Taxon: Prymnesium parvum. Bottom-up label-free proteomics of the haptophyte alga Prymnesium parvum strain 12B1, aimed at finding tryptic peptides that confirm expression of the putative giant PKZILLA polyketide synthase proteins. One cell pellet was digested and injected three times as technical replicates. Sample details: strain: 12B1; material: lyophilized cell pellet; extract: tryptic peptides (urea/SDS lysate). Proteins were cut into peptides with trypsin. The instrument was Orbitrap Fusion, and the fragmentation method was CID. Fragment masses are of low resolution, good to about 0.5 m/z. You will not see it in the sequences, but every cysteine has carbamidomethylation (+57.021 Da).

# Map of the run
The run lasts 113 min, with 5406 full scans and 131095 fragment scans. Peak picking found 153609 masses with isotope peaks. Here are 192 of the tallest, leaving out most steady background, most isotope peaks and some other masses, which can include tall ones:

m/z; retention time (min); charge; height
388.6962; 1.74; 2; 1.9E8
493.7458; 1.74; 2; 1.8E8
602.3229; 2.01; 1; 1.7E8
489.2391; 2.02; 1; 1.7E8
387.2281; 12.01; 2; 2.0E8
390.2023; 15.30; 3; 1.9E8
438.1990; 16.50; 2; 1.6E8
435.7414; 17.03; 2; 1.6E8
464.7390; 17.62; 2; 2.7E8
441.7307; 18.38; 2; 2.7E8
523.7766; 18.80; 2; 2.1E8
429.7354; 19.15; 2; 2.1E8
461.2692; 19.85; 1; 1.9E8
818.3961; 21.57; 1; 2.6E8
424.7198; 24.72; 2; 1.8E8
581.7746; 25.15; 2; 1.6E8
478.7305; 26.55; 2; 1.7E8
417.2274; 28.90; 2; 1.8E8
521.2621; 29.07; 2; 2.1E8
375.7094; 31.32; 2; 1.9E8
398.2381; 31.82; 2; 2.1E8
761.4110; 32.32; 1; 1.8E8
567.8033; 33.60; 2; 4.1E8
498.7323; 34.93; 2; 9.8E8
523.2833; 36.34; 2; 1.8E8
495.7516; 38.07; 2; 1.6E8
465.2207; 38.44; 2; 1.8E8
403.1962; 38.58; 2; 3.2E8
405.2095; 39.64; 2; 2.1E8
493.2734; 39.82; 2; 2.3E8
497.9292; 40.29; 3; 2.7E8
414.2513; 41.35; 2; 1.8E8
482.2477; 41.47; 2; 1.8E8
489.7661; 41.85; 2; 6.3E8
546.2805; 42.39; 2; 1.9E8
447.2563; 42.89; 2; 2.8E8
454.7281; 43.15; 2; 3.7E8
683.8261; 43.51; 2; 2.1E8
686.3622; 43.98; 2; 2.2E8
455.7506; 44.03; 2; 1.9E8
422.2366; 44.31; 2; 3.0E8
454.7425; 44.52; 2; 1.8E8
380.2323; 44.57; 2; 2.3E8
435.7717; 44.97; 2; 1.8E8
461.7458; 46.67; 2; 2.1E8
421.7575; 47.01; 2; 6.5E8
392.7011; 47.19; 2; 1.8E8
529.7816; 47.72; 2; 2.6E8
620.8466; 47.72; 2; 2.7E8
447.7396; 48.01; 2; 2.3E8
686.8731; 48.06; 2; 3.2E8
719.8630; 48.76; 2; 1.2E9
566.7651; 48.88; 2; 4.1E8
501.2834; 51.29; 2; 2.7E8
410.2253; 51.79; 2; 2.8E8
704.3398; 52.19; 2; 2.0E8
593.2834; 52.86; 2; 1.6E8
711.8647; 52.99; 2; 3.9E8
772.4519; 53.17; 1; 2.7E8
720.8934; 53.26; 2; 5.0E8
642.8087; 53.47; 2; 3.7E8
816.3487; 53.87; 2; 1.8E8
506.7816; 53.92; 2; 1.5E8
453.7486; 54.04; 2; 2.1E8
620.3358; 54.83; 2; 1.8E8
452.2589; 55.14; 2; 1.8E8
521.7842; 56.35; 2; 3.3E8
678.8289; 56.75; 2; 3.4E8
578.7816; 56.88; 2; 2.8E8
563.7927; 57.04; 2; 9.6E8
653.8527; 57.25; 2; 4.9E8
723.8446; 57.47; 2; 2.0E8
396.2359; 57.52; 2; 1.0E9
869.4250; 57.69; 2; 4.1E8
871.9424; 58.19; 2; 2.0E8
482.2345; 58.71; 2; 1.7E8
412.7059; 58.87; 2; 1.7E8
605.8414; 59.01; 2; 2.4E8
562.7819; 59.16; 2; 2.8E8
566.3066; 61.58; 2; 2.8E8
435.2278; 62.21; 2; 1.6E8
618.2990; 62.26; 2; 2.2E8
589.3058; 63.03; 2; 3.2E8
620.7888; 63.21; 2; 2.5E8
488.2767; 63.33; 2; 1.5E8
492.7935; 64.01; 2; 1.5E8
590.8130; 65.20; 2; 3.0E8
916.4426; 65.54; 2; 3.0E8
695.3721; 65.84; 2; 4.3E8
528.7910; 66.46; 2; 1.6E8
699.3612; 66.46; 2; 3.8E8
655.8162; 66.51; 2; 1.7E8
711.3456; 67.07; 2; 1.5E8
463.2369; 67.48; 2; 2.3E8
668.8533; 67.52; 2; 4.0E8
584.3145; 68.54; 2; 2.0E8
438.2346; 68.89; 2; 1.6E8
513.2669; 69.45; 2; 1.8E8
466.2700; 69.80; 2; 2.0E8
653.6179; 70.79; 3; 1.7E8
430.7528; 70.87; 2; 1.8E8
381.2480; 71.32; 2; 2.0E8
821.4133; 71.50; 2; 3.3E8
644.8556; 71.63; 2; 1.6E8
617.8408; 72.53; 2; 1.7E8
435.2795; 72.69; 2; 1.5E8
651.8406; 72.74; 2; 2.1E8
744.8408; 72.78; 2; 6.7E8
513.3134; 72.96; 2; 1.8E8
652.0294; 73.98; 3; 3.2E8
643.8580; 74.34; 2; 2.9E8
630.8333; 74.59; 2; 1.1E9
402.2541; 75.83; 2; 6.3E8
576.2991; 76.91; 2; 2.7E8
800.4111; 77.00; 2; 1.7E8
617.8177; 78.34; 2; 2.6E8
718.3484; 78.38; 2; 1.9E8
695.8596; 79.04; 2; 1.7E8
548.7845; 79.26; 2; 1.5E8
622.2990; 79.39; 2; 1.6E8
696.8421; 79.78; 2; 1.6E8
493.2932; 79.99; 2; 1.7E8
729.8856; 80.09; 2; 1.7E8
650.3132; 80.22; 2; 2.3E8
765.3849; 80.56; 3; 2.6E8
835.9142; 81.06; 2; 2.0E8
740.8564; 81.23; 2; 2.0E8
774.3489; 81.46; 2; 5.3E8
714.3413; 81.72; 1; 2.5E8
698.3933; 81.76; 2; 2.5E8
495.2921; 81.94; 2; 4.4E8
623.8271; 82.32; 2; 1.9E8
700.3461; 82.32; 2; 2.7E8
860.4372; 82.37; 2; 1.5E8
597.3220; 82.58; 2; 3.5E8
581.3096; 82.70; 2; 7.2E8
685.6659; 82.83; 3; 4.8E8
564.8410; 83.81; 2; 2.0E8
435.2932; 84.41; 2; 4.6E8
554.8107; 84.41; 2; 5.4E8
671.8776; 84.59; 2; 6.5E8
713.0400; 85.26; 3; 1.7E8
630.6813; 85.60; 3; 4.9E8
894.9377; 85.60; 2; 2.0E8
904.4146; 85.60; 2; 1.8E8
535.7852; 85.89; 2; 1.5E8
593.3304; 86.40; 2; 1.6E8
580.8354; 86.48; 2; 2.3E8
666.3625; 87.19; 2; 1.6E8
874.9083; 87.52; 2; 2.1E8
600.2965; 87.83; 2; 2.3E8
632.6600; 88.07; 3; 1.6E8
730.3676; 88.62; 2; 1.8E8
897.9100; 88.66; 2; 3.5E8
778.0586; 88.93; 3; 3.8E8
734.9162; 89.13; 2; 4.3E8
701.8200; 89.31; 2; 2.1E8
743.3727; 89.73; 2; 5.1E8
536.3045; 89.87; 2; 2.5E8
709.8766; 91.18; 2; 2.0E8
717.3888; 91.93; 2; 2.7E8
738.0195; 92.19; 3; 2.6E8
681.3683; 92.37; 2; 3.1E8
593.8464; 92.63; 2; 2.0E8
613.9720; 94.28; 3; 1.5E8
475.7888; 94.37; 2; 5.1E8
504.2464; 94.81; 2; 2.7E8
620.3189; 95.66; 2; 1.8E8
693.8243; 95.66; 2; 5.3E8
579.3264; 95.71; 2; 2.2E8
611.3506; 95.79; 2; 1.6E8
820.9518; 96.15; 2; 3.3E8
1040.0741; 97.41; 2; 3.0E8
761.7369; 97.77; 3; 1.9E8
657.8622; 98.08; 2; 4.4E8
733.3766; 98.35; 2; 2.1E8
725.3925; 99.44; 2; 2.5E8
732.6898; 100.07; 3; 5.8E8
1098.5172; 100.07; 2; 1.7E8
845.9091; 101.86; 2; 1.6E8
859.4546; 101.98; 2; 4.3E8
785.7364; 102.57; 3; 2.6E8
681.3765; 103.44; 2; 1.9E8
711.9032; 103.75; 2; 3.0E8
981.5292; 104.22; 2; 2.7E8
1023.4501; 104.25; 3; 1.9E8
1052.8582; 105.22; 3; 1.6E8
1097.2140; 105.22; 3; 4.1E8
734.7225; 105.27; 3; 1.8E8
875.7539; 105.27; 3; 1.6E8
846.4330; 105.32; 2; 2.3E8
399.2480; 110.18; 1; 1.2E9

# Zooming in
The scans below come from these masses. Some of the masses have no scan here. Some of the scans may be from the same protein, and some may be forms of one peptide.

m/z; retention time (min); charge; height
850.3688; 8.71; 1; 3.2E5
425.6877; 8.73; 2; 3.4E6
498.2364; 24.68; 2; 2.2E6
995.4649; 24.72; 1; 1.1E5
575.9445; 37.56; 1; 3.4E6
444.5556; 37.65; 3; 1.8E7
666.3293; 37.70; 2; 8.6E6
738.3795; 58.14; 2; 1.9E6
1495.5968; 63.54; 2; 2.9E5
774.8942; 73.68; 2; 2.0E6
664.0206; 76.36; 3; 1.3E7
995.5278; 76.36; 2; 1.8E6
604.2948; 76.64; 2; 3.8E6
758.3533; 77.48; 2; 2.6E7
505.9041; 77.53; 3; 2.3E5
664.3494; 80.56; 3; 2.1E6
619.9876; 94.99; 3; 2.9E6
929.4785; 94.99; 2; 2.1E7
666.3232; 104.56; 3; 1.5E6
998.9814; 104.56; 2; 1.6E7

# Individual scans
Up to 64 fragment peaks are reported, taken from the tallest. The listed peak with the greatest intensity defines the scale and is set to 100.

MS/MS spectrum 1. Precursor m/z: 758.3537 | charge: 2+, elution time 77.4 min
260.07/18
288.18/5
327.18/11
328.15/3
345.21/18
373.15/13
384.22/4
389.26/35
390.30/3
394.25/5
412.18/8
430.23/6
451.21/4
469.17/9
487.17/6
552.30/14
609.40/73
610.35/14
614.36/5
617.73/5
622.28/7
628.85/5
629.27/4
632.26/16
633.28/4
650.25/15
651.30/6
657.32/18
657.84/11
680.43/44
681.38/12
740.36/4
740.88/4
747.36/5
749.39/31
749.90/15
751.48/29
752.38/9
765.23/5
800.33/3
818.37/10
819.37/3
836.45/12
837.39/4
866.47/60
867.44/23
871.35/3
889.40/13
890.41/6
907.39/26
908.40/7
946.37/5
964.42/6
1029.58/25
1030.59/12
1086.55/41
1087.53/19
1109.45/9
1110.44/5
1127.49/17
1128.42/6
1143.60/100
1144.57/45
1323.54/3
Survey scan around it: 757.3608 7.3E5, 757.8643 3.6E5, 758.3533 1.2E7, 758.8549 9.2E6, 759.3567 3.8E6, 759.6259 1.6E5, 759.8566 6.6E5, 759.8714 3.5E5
Peak labels:
260.07	b3
288.18	y2
345.21	a4
373.15	b4
389.26	y3
390.30	y3 iso1
412.18	b5-H2O
430.23	b5
469.17	b6-H2O
487.17	b6
552.30	y4
609.40	y5
610.35	y5 iso1
622.28	a7
628.85	y12^2+
632.26	b7-H2O
650.25	b7
651.30	b7 iso1
657.32	y13^2+
680.43	y6
681.38	y6 iso1
747.36	b8-H2O
749.39	p-H2O^2+
751.48	y7
752.38	y7 iso1
765.23	b8
818.37	b9-H2O
836.45	b9
837.39	b9 iso1
866.47	y8
867.44	y8 iso1
889.40	b10-H2O
907.39	b10
908.40	b10 iso1
946.37	b11-H2O
964.42	b11
1029.58	y9
1030.59	y9 iso1
1086.55	y10
1087.53	y10 iso1
1109.45	b12-H2O
1110.44	b12-H2O iso1
1127.49	b12
1128.42	b12 iso1
1143.60	y11
1144.57	y11 iso1
1323.54	b14-H2O
Top candidate: SDGLGGYDAAGYTIR [0.99]
Source protein: hydroxymethylbilane synthase (AB1Y20_003797, A0AB34J8B4)

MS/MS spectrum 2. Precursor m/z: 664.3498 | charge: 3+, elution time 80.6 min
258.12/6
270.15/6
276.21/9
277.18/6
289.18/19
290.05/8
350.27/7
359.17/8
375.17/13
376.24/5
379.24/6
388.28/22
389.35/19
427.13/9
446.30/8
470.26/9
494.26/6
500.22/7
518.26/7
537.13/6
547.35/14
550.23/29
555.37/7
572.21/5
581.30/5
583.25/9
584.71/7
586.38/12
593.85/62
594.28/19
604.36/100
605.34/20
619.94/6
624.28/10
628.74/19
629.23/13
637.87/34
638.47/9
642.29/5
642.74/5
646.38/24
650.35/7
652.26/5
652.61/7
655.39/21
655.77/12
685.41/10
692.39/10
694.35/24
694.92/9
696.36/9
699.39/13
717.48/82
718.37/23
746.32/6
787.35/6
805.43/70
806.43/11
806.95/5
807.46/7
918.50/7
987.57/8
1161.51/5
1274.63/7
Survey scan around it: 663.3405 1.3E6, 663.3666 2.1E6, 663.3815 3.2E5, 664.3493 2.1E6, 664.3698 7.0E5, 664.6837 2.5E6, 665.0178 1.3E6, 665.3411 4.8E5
Peak labels:
270.15	y2-H2O
375.17	y3
379.24	b3
446.30	y4
547.35	y5
586.38	y6-H2O
593.85	y12^2+
604.36	y6
605.34	y6 iso1
637.87	b12^2+
650.35	y13^2+
685.41	b13-H2O^2+
692.39	b6
694.35	b13^2+
699.39	y7-H2O
717.48	y7
718.37	y7 iso1
787.35	b7-H2O
805.43	b7
806.43	b7 iso1
806.95	y16^2+
1161.51	b11
1274.63	b12
Top candidate: YSKPSELPN[+0.9840]GSIIGTASLR [0.75]; or none of these [0.25]
Source protein: hydroxymethylbilane synthase (AB1Y20_003797, A0AB34J8B4), if the peptide is right

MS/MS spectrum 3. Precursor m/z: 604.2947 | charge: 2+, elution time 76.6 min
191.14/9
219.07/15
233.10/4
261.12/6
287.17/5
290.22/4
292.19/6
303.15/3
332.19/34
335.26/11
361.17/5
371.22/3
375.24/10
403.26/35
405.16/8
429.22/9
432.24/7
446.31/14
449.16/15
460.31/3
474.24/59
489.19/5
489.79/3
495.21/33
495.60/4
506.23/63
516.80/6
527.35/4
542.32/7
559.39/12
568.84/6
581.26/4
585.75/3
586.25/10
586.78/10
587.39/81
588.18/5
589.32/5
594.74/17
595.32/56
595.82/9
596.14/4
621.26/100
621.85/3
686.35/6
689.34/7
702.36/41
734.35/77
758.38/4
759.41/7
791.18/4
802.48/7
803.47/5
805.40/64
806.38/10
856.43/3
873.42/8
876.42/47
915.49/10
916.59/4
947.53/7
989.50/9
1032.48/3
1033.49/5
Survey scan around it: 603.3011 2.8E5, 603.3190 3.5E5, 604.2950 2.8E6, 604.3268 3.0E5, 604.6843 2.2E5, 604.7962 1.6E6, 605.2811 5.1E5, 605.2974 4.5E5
Peak labels:
191.14	a2
219.07	b2
332.19	b3
335.26	y2
375.24	a4
403.26	b4
432.24	y3-NH3
446.31	a5
449.16	y3
474.24	b5
489.19	y4-NH3
495.21	y9^2+
506.23	y4
559.39	a6
568.84	y10^2+
587.39	b6
595.32	p-H2O^2+
621.26	y5
702.36	b7
734.35	y6
759.41	b8
805.40	y7
806.38	y7 iso1
856.43	b9-NH3
873.42	b9
876.42	y8
989.50	y9
1033.49	b10
Top candidate: AFLAALDGNCR [0.99]
Source protein: hydroxymethylbilane synthase (AB1Y20_003797, A0AB34J8B4)

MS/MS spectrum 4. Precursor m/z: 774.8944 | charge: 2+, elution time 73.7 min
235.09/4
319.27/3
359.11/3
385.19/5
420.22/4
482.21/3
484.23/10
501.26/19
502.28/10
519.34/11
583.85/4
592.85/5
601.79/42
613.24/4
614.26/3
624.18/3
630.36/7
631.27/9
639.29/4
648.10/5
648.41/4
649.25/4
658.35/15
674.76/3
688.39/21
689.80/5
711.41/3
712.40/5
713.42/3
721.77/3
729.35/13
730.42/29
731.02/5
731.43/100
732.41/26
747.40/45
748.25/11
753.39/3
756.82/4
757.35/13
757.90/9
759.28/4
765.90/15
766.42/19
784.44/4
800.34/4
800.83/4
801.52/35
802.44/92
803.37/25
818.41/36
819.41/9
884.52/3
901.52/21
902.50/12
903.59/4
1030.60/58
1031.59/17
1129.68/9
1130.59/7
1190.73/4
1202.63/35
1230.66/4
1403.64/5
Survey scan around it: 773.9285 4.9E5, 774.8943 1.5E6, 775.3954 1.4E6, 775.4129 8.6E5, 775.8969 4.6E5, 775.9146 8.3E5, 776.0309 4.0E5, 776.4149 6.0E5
Peak labels:
319.27	b3
420.22	b4
501.26	b5-H2O
519.34	b5
630.36	b6-H2O
631.27	b6-NH3
648.41	b6
729.35	b7-H2O
730.42	b7-NH3
731.43	y7
732.41	y7 iso1
747.40	b7
748.25	b7 iso1
765.90	p-H2O^2+
784.44	y8-H2O
800.34	b8-H2O
802.44	y8
803.37	y8 iso1
818.41	b8
819.41	b8 iso1
884.52	y9-NH3
901.52	y9
902.50	y9 iso1
1030.60	y10
1031.59	y10 iso1
1129.68	y11
1130.59	y11 iso1
1230.66	y12
Top candidate: GNFTVEVAPSDTIAK [0.99]
Source protein: UV excision repair protein RAD23 (AB1Y20_016028, A0AB34JYU5)

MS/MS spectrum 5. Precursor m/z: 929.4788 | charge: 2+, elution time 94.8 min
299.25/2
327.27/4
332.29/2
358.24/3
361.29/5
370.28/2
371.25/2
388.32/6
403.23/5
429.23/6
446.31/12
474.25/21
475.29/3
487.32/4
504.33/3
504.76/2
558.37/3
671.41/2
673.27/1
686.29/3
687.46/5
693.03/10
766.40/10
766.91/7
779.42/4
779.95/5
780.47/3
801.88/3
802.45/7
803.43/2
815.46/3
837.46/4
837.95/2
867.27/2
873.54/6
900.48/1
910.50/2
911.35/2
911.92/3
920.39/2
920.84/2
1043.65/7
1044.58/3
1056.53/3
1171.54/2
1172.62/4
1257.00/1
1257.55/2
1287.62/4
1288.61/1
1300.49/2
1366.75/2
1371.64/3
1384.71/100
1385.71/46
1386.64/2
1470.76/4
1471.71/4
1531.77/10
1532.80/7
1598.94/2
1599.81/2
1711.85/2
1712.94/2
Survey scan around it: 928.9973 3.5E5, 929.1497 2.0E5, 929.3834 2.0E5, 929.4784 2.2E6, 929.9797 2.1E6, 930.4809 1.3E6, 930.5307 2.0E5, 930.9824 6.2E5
Peak labels:
327.27	b4
370.28	y3-H2O
388.32	y3
446.31	a5
474.25	b5
475.29	b5 iso1
487.32	y4
558.37	y5
686.29	b7
687.46	y6
693.03	y13^2+
766.40	y14^2+
801.88	y15^2+
802.45	y7
803.43	y7 iso1
815.46	b8
837.46	y16^2+
873.54	y8
910.50	b9-H2O
1043.65	y10
1044.58	y10 iso1
1056.53	b11
1171.54	b12
1172.62	y11
1287.62	y12
1288.61	y12 iso1
1366.75	y13-H2O
1371.64	b14
1384.71	y13
1385.71	y13 iso1
1470.76	b15
1471.71	b15 iso1
1531.77	y14
1532.80	y14 iso1
1711.85	b17
1712.94	b17 iso1
Top candidate: LAAAFPDELGADEAVQIK [0.99]
Source protein: hydroxymethylbilane synthase (AB1Y20_003797, A0AB34J8B4)

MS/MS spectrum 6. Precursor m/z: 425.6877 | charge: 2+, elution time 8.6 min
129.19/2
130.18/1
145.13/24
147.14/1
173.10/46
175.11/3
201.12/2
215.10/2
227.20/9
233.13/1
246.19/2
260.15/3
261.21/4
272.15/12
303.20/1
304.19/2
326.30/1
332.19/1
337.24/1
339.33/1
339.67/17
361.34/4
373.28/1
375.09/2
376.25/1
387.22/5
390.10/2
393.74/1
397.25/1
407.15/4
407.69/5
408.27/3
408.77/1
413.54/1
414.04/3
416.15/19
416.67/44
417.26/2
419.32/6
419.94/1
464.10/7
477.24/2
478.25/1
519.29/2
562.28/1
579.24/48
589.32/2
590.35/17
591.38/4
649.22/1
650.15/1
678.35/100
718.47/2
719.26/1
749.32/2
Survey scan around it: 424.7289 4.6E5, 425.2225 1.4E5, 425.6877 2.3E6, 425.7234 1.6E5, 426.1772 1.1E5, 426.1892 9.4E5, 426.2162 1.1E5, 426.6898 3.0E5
Peak labels:
145.13	a2
173.10	b2
175.11	y1
272.15	b3
339.67	y5^2+
375.09	y6^2+
387.22	b4
416.67	p-H2O^2+
464.10	y3
579.24	y4
678.35	y5
Top candidate: TAVDCER [0.99]
Source protein: hydroxymethylbilane synthase (AB1Y20_003797, A0AB34J8B4)

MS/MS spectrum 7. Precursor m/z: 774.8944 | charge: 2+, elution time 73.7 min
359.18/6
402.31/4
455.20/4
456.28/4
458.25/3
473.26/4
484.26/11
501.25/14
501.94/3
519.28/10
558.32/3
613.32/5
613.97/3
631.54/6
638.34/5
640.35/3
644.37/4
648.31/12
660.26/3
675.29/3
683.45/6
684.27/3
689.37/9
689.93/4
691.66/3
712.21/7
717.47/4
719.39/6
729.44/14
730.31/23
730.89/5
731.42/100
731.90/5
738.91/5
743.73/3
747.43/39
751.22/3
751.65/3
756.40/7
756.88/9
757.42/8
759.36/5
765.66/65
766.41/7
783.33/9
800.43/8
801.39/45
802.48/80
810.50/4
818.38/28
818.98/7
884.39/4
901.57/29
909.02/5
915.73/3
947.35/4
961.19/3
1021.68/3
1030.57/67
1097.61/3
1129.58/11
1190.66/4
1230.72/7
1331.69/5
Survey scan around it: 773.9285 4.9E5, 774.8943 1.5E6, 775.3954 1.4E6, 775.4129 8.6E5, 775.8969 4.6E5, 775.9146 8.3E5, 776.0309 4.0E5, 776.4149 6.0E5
Same precursor as scan 4 and at about the same time. Shared peaks include scan 4's b7, b8, y7, y8, y9, y10, y11 and y12.
Peak labels:
501.25	b5-H2O
519.28	b5
648.31	b6
689.37	y13^2+
719.39	a7
729.44	b7-H2O
730.31	b7-NH3
731.42	y7
747.43	b7
765.66	p-H2O^2+
800.43	b8-H2O
801.39	b8-NH3
802.48	y8
818.38	b8
901.57	y9
1030.57	y10
1129.58	y11
1230.72	y12
1331.69	b13
Top candidate: GNFTVEVAPSDTIAK [0.99]
Source protein: UV excision repair protein RAD23 (AB1Y20_016028, A0AB34JYU5)

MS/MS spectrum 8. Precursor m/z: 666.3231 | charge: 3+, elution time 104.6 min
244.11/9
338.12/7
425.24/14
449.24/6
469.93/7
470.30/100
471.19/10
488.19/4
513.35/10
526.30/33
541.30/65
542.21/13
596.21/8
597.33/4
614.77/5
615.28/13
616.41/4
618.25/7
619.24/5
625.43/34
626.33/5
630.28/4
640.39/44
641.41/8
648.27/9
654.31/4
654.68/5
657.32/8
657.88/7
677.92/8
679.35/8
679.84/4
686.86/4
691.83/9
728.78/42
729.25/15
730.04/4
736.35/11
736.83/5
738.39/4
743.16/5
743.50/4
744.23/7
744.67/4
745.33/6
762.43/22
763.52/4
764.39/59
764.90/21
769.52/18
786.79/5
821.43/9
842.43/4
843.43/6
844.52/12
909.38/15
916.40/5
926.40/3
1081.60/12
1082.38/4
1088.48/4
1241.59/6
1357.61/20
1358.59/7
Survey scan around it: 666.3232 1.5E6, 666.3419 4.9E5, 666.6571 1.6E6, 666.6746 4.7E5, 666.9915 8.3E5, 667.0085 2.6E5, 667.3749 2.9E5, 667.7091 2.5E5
Peak labels:
244.11	y2
470.30	y4
471.19	y4 iso1
526.30	b6-H2O
541.30	y5
542.21	y5 iso1
614.77	b12^2+
615.28	b7
616.41	b7 iso1
618.25	y11^2+
640.39	y6
641.41	y6 iso1
679.35	b13^2+
691.83	y12^2+
728.78	b14^2+
762.43	b8
763.52	b8 iso1
764.39	b15^2+
769.52	y7
909.38	b9
916.40	y8
1081.60	b11
1088.48	y10
1357.61	b13
1358.59	b13 iso1
Top candidate: IGTNSAAFFGDFEVAPEPK [0.99]
Source protein: hydroxymethylbilane synthase (AB1Y20_003797, A0AB34J8B4)

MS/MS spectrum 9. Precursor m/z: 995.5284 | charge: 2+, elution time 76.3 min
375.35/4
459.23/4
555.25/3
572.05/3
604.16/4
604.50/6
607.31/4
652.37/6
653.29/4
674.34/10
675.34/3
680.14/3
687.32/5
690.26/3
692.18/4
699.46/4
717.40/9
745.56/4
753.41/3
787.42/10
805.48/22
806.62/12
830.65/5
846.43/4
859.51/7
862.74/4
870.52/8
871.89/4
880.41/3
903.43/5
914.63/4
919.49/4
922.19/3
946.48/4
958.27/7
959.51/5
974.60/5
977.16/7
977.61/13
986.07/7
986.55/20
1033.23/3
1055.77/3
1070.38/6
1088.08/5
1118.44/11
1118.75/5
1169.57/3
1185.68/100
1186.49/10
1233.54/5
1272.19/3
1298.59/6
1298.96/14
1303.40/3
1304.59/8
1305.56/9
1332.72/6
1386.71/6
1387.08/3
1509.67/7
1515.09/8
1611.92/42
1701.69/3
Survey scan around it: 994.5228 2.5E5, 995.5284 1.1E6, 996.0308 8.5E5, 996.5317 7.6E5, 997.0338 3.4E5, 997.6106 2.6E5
Peak labels:
375.35	y3
459.23	b4-NH3
604.50	y6
674.34	b6-H2O
692.18	b6
699.46	y7-H2O
717.40	y7
787.42	b7-H2O
805.48	b7
806.62	b7 iso1
830.65	y8
870.52	y17^2+
974.60	y10
986.55	p-H2O^2+
1185.68	y12
1186.49	y12 iso1
1298.96	y13
1386.71	b13
1515.09	y15
1611.92	y16
Top candidate: YSKPSELPNGSIIGTASLR [0.99]
Source protein: hydroxymethylbilane synthase (AB1Y20_003797, A0AB34J8B4)

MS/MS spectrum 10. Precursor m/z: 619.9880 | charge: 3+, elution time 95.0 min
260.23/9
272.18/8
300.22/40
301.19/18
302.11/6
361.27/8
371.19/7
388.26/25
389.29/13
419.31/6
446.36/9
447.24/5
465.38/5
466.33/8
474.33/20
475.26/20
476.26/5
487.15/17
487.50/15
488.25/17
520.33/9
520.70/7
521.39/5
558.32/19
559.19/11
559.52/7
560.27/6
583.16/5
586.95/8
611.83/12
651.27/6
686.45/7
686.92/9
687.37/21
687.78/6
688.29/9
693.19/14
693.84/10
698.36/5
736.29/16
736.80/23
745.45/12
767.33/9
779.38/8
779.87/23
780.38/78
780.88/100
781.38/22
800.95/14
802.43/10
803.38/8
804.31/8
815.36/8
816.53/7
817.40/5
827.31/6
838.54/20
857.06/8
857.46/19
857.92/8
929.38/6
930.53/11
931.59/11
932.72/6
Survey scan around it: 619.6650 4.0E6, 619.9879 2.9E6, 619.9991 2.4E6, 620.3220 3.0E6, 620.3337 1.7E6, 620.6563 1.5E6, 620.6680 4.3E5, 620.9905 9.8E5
Same neutral mass as scan 5, at another charge and at about the same time. The peaks in common include that scan's b5, b8, y3, y5, y6, y7 and y13^2+.
Peak labels:
260.23	y2
371.19	y3-NH3
388.26	y3
474.33	b5
558.32	y5
586.95	y11^2+
687.37	y6
693.19	y13^2+
802.43	y7
815.36	b8
930.53	y9
Top candidate: LAAAFPDELGADEAVQIK [0.99]
Source protein: hydroxymethylbilane synthase (AB1Y20_003797, A0AB34J8B4)

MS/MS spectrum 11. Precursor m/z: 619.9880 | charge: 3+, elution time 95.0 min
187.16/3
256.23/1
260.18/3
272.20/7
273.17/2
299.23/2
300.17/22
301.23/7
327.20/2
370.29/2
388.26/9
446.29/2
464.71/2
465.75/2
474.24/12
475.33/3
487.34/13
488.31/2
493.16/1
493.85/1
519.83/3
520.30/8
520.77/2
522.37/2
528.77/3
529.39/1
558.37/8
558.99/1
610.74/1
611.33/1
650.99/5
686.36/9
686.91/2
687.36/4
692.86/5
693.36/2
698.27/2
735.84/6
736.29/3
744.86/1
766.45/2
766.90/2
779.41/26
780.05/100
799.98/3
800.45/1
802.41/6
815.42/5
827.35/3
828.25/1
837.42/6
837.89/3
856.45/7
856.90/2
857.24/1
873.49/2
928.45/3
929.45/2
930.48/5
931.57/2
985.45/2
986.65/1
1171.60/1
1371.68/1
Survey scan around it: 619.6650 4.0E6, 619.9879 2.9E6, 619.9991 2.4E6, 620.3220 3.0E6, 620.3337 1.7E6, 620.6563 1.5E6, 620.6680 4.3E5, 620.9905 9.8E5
Same precursor as scan 10 and at about the same time. Recurring here: that scan's b5, b8, y2, y3, y5, y7, y9 and y13^2+.
Peak labels:
260.18	y2
327.20	b4
388.26	y3
446.29	a5
465.75	y9^2+
474.24	b5
475.33	b5 iso1
487.34	y4
488.31	y4 iso1
519.83	b11-H2O^2+
528.77	b11^2+
558.37	y5
650.99	b13^2+
686.36	b7
692.86	y13^2+
735.84	b15^2+
766.45	y14^2+
799.98	b16^2+
802.41	y7
815.42	b8
837.42	y16^2+
873.49	y8
928.45	b9
929.45	b9 iso1
930.48	y9
931.57	y9 iso1
985.45	b10
1171.60	b12
Top candidate: LAAAFPDELGADEAVQIK [0.99]
Source protein: hydroxymethylbilane synthase (AB1Y20_003797, A0AB34J8B4)

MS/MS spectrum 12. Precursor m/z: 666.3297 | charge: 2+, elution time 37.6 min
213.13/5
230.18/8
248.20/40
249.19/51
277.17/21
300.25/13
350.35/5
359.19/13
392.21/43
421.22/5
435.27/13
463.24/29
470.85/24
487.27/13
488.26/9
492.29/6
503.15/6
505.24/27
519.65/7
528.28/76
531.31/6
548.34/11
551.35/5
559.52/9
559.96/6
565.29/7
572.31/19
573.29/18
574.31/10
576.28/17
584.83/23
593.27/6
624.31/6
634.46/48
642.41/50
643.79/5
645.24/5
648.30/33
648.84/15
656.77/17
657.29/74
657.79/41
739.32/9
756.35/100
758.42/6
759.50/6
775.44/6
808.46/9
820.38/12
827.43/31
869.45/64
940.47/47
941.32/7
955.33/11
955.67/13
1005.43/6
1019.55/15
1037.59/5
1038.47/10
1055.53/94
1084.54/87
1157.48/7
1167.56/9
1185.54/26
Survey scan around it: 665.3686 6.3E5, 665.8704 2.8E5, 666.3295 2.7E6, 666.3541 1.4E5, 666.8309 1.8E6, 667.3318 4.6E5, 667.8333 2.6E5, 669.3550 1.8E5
Peak labels:
230.18	y2-H2O
248.20	y2
249.19	a2
277.17	b2
359.19	y3-H2O
392.21	b3
435.27	a4 or y7^2+
463.24	b4
470.85	y8^2+
487.27	y4-H2O
505.24	y4
528.28	y9^2+
548.34	a5
576.28	b5
593.27	b10^2+
624.31	y5-H2O
642.41	y5
657.29	p-H2O^2+
739.32	y6-NH3
756.35	y6
827.43	b7
869.45	y7
940.47	y8
941.32	y8 iso1
1037.59	y9-H2O
1038.47	y9-NH3
1055.53	y9
1084.54	b9
1157.48	a10
1167.56	b10-H2O
1185.54	b10
Top candidate: YLDALNHQETK [0.99]
Source protein: hydroxymethylbilane synthase (AB1Y20_003797, A0AB34J8B4)

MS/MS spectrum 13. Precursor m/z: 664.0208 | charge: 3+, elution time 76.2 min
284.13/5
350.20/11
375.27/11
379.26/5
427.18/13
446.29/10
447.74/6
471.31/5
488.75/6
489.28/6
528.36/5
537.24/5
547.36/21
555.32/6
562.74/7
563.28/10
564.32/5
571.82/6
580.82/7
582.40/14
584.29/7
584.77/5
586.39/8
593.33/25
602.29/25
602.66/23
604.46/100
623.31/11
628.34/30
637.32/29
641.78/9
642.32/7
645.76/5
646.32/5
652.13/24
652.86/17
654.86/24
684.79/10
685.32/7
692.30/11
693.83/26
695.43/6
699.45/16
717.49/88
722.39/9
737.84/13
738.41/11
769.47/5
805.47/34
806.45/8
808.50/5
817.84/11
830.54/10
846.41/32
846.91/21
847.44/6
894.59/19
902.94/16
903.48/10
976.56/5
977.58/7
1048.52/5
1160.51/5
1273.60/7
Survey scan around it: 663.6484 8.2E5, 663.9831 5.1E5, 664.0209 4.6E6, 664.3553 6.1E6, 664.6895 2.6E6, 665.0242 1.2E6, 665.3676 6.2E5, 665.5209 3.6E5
The same neutral mass as scan 9, at another charge and at about the same time. Recurring here: scan 9's b6, b7, y3, y6, y7 and y8.
Peak labels:
375.27	y3
379.26	b3
446.29	y4
528.36	b10-H2O^2+
537.24	b10^2+
547.36	y5
563.28	b5
571.82	b11-H2O^2+
586.39	y6-H2O
593.33	y12^2+
604.46	y6
628.34	b12-H2O^2+
637.32	b12^2+
692.30	b6
693.83	b13^2+
699.45	y7-H2O
717.49	y7
722.39	b14^2+
805.47	b7
808.50	b16^2+
830.54	y8
1160.51	b11
1273.60	b12
Top candidate: YSKPSELPNGSIIGTASLR [0.99]
Source protein: hydroxymethylbilane synthase (AB1Y20_003797, A0AB34J8B4)

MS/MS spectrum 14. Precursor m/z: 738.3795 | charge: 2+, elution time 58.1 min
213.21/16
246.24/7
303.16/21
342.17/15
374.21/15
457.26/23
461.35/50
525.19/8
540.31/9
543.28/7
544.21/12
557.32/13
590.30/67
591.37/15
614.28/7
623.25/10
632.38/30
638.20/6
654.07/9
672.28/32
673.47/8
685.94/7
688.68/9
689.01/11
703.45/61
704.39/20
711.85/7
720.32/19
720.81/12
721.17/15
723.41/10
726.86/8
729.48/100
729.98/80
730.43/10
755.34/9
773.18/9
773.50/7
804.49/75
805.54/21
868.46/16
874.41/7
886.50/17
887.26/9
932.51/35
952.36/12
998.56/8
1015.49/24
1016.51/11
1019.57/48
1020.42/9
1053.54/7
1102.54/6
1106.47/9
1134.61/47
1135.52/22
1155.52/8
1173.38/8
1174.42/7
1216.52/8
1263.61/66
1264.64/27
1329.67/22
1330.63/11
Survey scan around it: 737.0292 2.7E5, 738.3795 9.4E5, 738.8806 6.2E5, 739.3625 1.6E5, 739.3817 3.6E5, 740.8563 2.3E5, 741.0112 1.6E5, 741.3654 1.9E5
Peak labels:
213.21	b2
246.24	y2
303.16	y3
342.17	b3
374.21	y4
457.26	b4
461.35	y5
544.21	b5
590.30	y6
591.37	y6 iso1
632.38	y12^2+
672.28	b6
673.47	b6 iso1
689.01	y13^2+
703.45	y7
704.39	y7 iso1
729.48	p-H2O^2+
755.34	b7-H2O
773.50	b7
804.49	y8
805.54	y8 iso1
868.46	b8-H2O
886.50	b8
932.51	y9
998.56	b9-NH3
1015.49	b9
1016.51	b9 iso1
1019.57	y10
1020.42	y10 iso1
1102.54	b10
1134.61	y11
1135.52	y11 iso1
1155.52	b11-H2O
1263.61	y12
1264.64	y12 iso1
1329.67	b13
1330.63	b13 iso1
Top candidate: VLEDSQTLESAGVK [0.99]
Source protein: UV excision repair protein RAD23 (AB1Y20_016028, A0AB34JYU5)

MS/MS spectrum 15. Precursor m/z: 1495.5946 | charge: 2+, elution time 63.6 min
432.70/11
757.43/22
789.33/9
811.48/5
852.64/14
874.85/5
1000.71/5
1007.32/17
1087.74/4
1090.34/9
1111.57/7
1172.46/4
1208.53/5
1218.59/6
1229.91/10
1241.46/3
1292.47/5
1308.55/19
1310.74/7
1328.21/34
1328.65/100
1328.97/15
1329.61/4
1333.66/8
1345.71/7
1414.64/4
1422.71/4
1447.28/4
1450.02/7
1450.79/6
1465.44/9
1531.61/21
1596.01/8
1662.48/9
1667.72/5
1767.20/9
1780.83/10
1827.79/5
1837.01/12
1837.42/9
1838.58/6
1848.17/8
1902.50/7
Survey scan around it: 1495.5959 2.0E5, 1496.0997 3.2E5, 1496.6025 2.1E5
Peak labels: none made
Top candidate: unknown

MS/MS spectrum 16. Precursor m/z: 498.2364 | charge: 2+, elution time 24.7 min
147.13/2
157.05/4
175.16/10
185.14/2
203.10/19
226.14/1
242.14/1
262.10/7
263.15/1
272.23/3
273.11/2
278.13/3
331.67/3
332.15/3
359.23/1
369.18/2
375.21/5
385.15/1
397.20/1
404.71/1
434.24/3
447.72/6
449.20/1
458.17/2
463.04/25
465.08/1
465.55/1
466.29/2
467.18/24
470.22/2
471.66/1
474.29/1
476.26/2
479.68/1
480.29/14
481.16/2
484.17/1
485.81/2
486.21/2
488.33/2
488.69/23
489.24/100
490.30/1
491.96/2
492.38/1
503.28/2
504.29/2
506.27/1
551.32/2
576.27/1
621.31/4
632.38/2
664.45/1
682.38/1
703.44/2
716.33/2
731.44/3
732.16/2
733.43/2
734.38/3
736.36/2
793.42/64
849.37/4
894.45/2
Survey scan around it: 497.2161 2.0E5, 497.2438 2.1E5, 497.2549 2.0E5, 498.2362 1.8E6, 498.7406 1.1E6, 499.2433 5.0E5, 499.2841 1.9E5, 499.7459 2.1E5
Peak labels:
147.13	y1
175.16	a2
203.10	b2
262.10	y2
447.72	y8^2+
489.24	p-H2O^2+
504.29	b5-H2O
716.33	b7-H2O
734.38	b7
793.42	y7
849.37	b8
Top candidate: TTGDM[+15.9949]VLDK [0.99]
Source protein: hydroxymethylbilane synthase (AB1Y20_003797, A0AB34J8B4)

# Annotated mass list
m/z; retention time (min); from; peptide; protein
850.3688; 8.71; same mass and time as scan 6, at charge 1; TAVDCER; hydroxymethylbilane synthase (A0AB34J8B4)
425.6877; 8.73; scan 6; TAVDCER; hydroxymethylbilane synthase (A0AB34J8B4)
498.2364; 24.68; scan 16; TTGDM[+15.9949]VLDK; hydroxymethylbilane synthase (A0AB34J8B4)
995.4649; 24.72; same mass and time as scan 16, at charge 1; TTGDM[+15.9949]VLDK; hydroxymethylbilane synthase (A0AB34J8B4)
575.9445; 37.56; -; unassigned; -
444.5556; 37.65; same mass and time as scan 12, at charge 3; YLDALNHQETK; hydroxymethylbilane synthase (A0AB34J8B4)
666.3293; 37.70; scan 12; YLDALNHQETK; hydroxymethylbilane synthase (A0AB34J8B4)
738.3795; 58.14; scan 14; VLEDSQTLESAGVK; UV excision repair protein RAD23 (A0AB34JYU5)
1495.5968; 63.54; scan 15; unassigned; -
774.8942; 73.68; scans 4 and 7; GNFTVEVAPSDTIAK; UV excision repair protein RAD23 (A0AB34JYU5)
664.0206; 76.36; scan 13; YSKPSELPNGSIIGTASLR; hydroxymethylbilane synthase (A0AB34J8B4)
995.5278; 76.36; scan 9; YSKPSELPNGSIIGTASLR; hydroxymethylbilane synthase (A0AB34J8B4)
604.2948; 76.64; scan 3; AFLAALDGNCR; hydroxymethylbilane synthase (A0AB34J8B4)
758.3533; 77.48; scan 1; SDGLGGYDAAGYTIR; hydroxymethylbilane synthase (A0AB34J8B4)
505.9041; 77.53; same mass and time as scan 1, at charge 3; SDGLGGYDAAGYTIR; hydroxymethylbilane synthase (A0AB34J8B4)
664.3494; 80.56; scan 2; YSKPSELPN[+0.9840]GSIIGTASLR (uncertain); hydroxymethylbilane synthase (A0AB34J8B4), if the peptide is right
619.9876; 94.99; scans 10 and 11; LAAAFPDELGADEAVQIK; hydroxymethylbilane synthase (A0AB34J8B4)
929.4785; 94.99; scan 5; LAAAFPDELGADEAVQIK; hydroxymethylbilane synthase (A0AB34J8B4)
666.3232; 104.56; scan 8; IGTNSAAFFGDFEVAPEPK; hydroxymethylbilane synthase (A0AB34J8B4)
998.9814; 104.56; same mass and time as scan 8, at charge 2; IGTNSAAFFGDFEVAPEPK; hydroxymethylbilane synthase (A0AB34J8B4)

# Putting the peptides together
- Scans 1, 3, 5, 6, 8, 9, 10, 11, 12, 13 and 16: 8 peptides of hydroxymethylbilane synthase (AB1Y20_003797, A0AB34J8B4). These scans cover residues 65-82, 86-94, 158-176, 260-288, 343-361 and 369-383 of its 396 residues. Scan 2 may belong here too.
- Scans 4, 7 and 14: 2 peptides of UV excision repair protein RAD23 (AB1Y20_016028, A0AB34JYU5). These scans cover residues 11-25 and 50-63 of its 362 residues.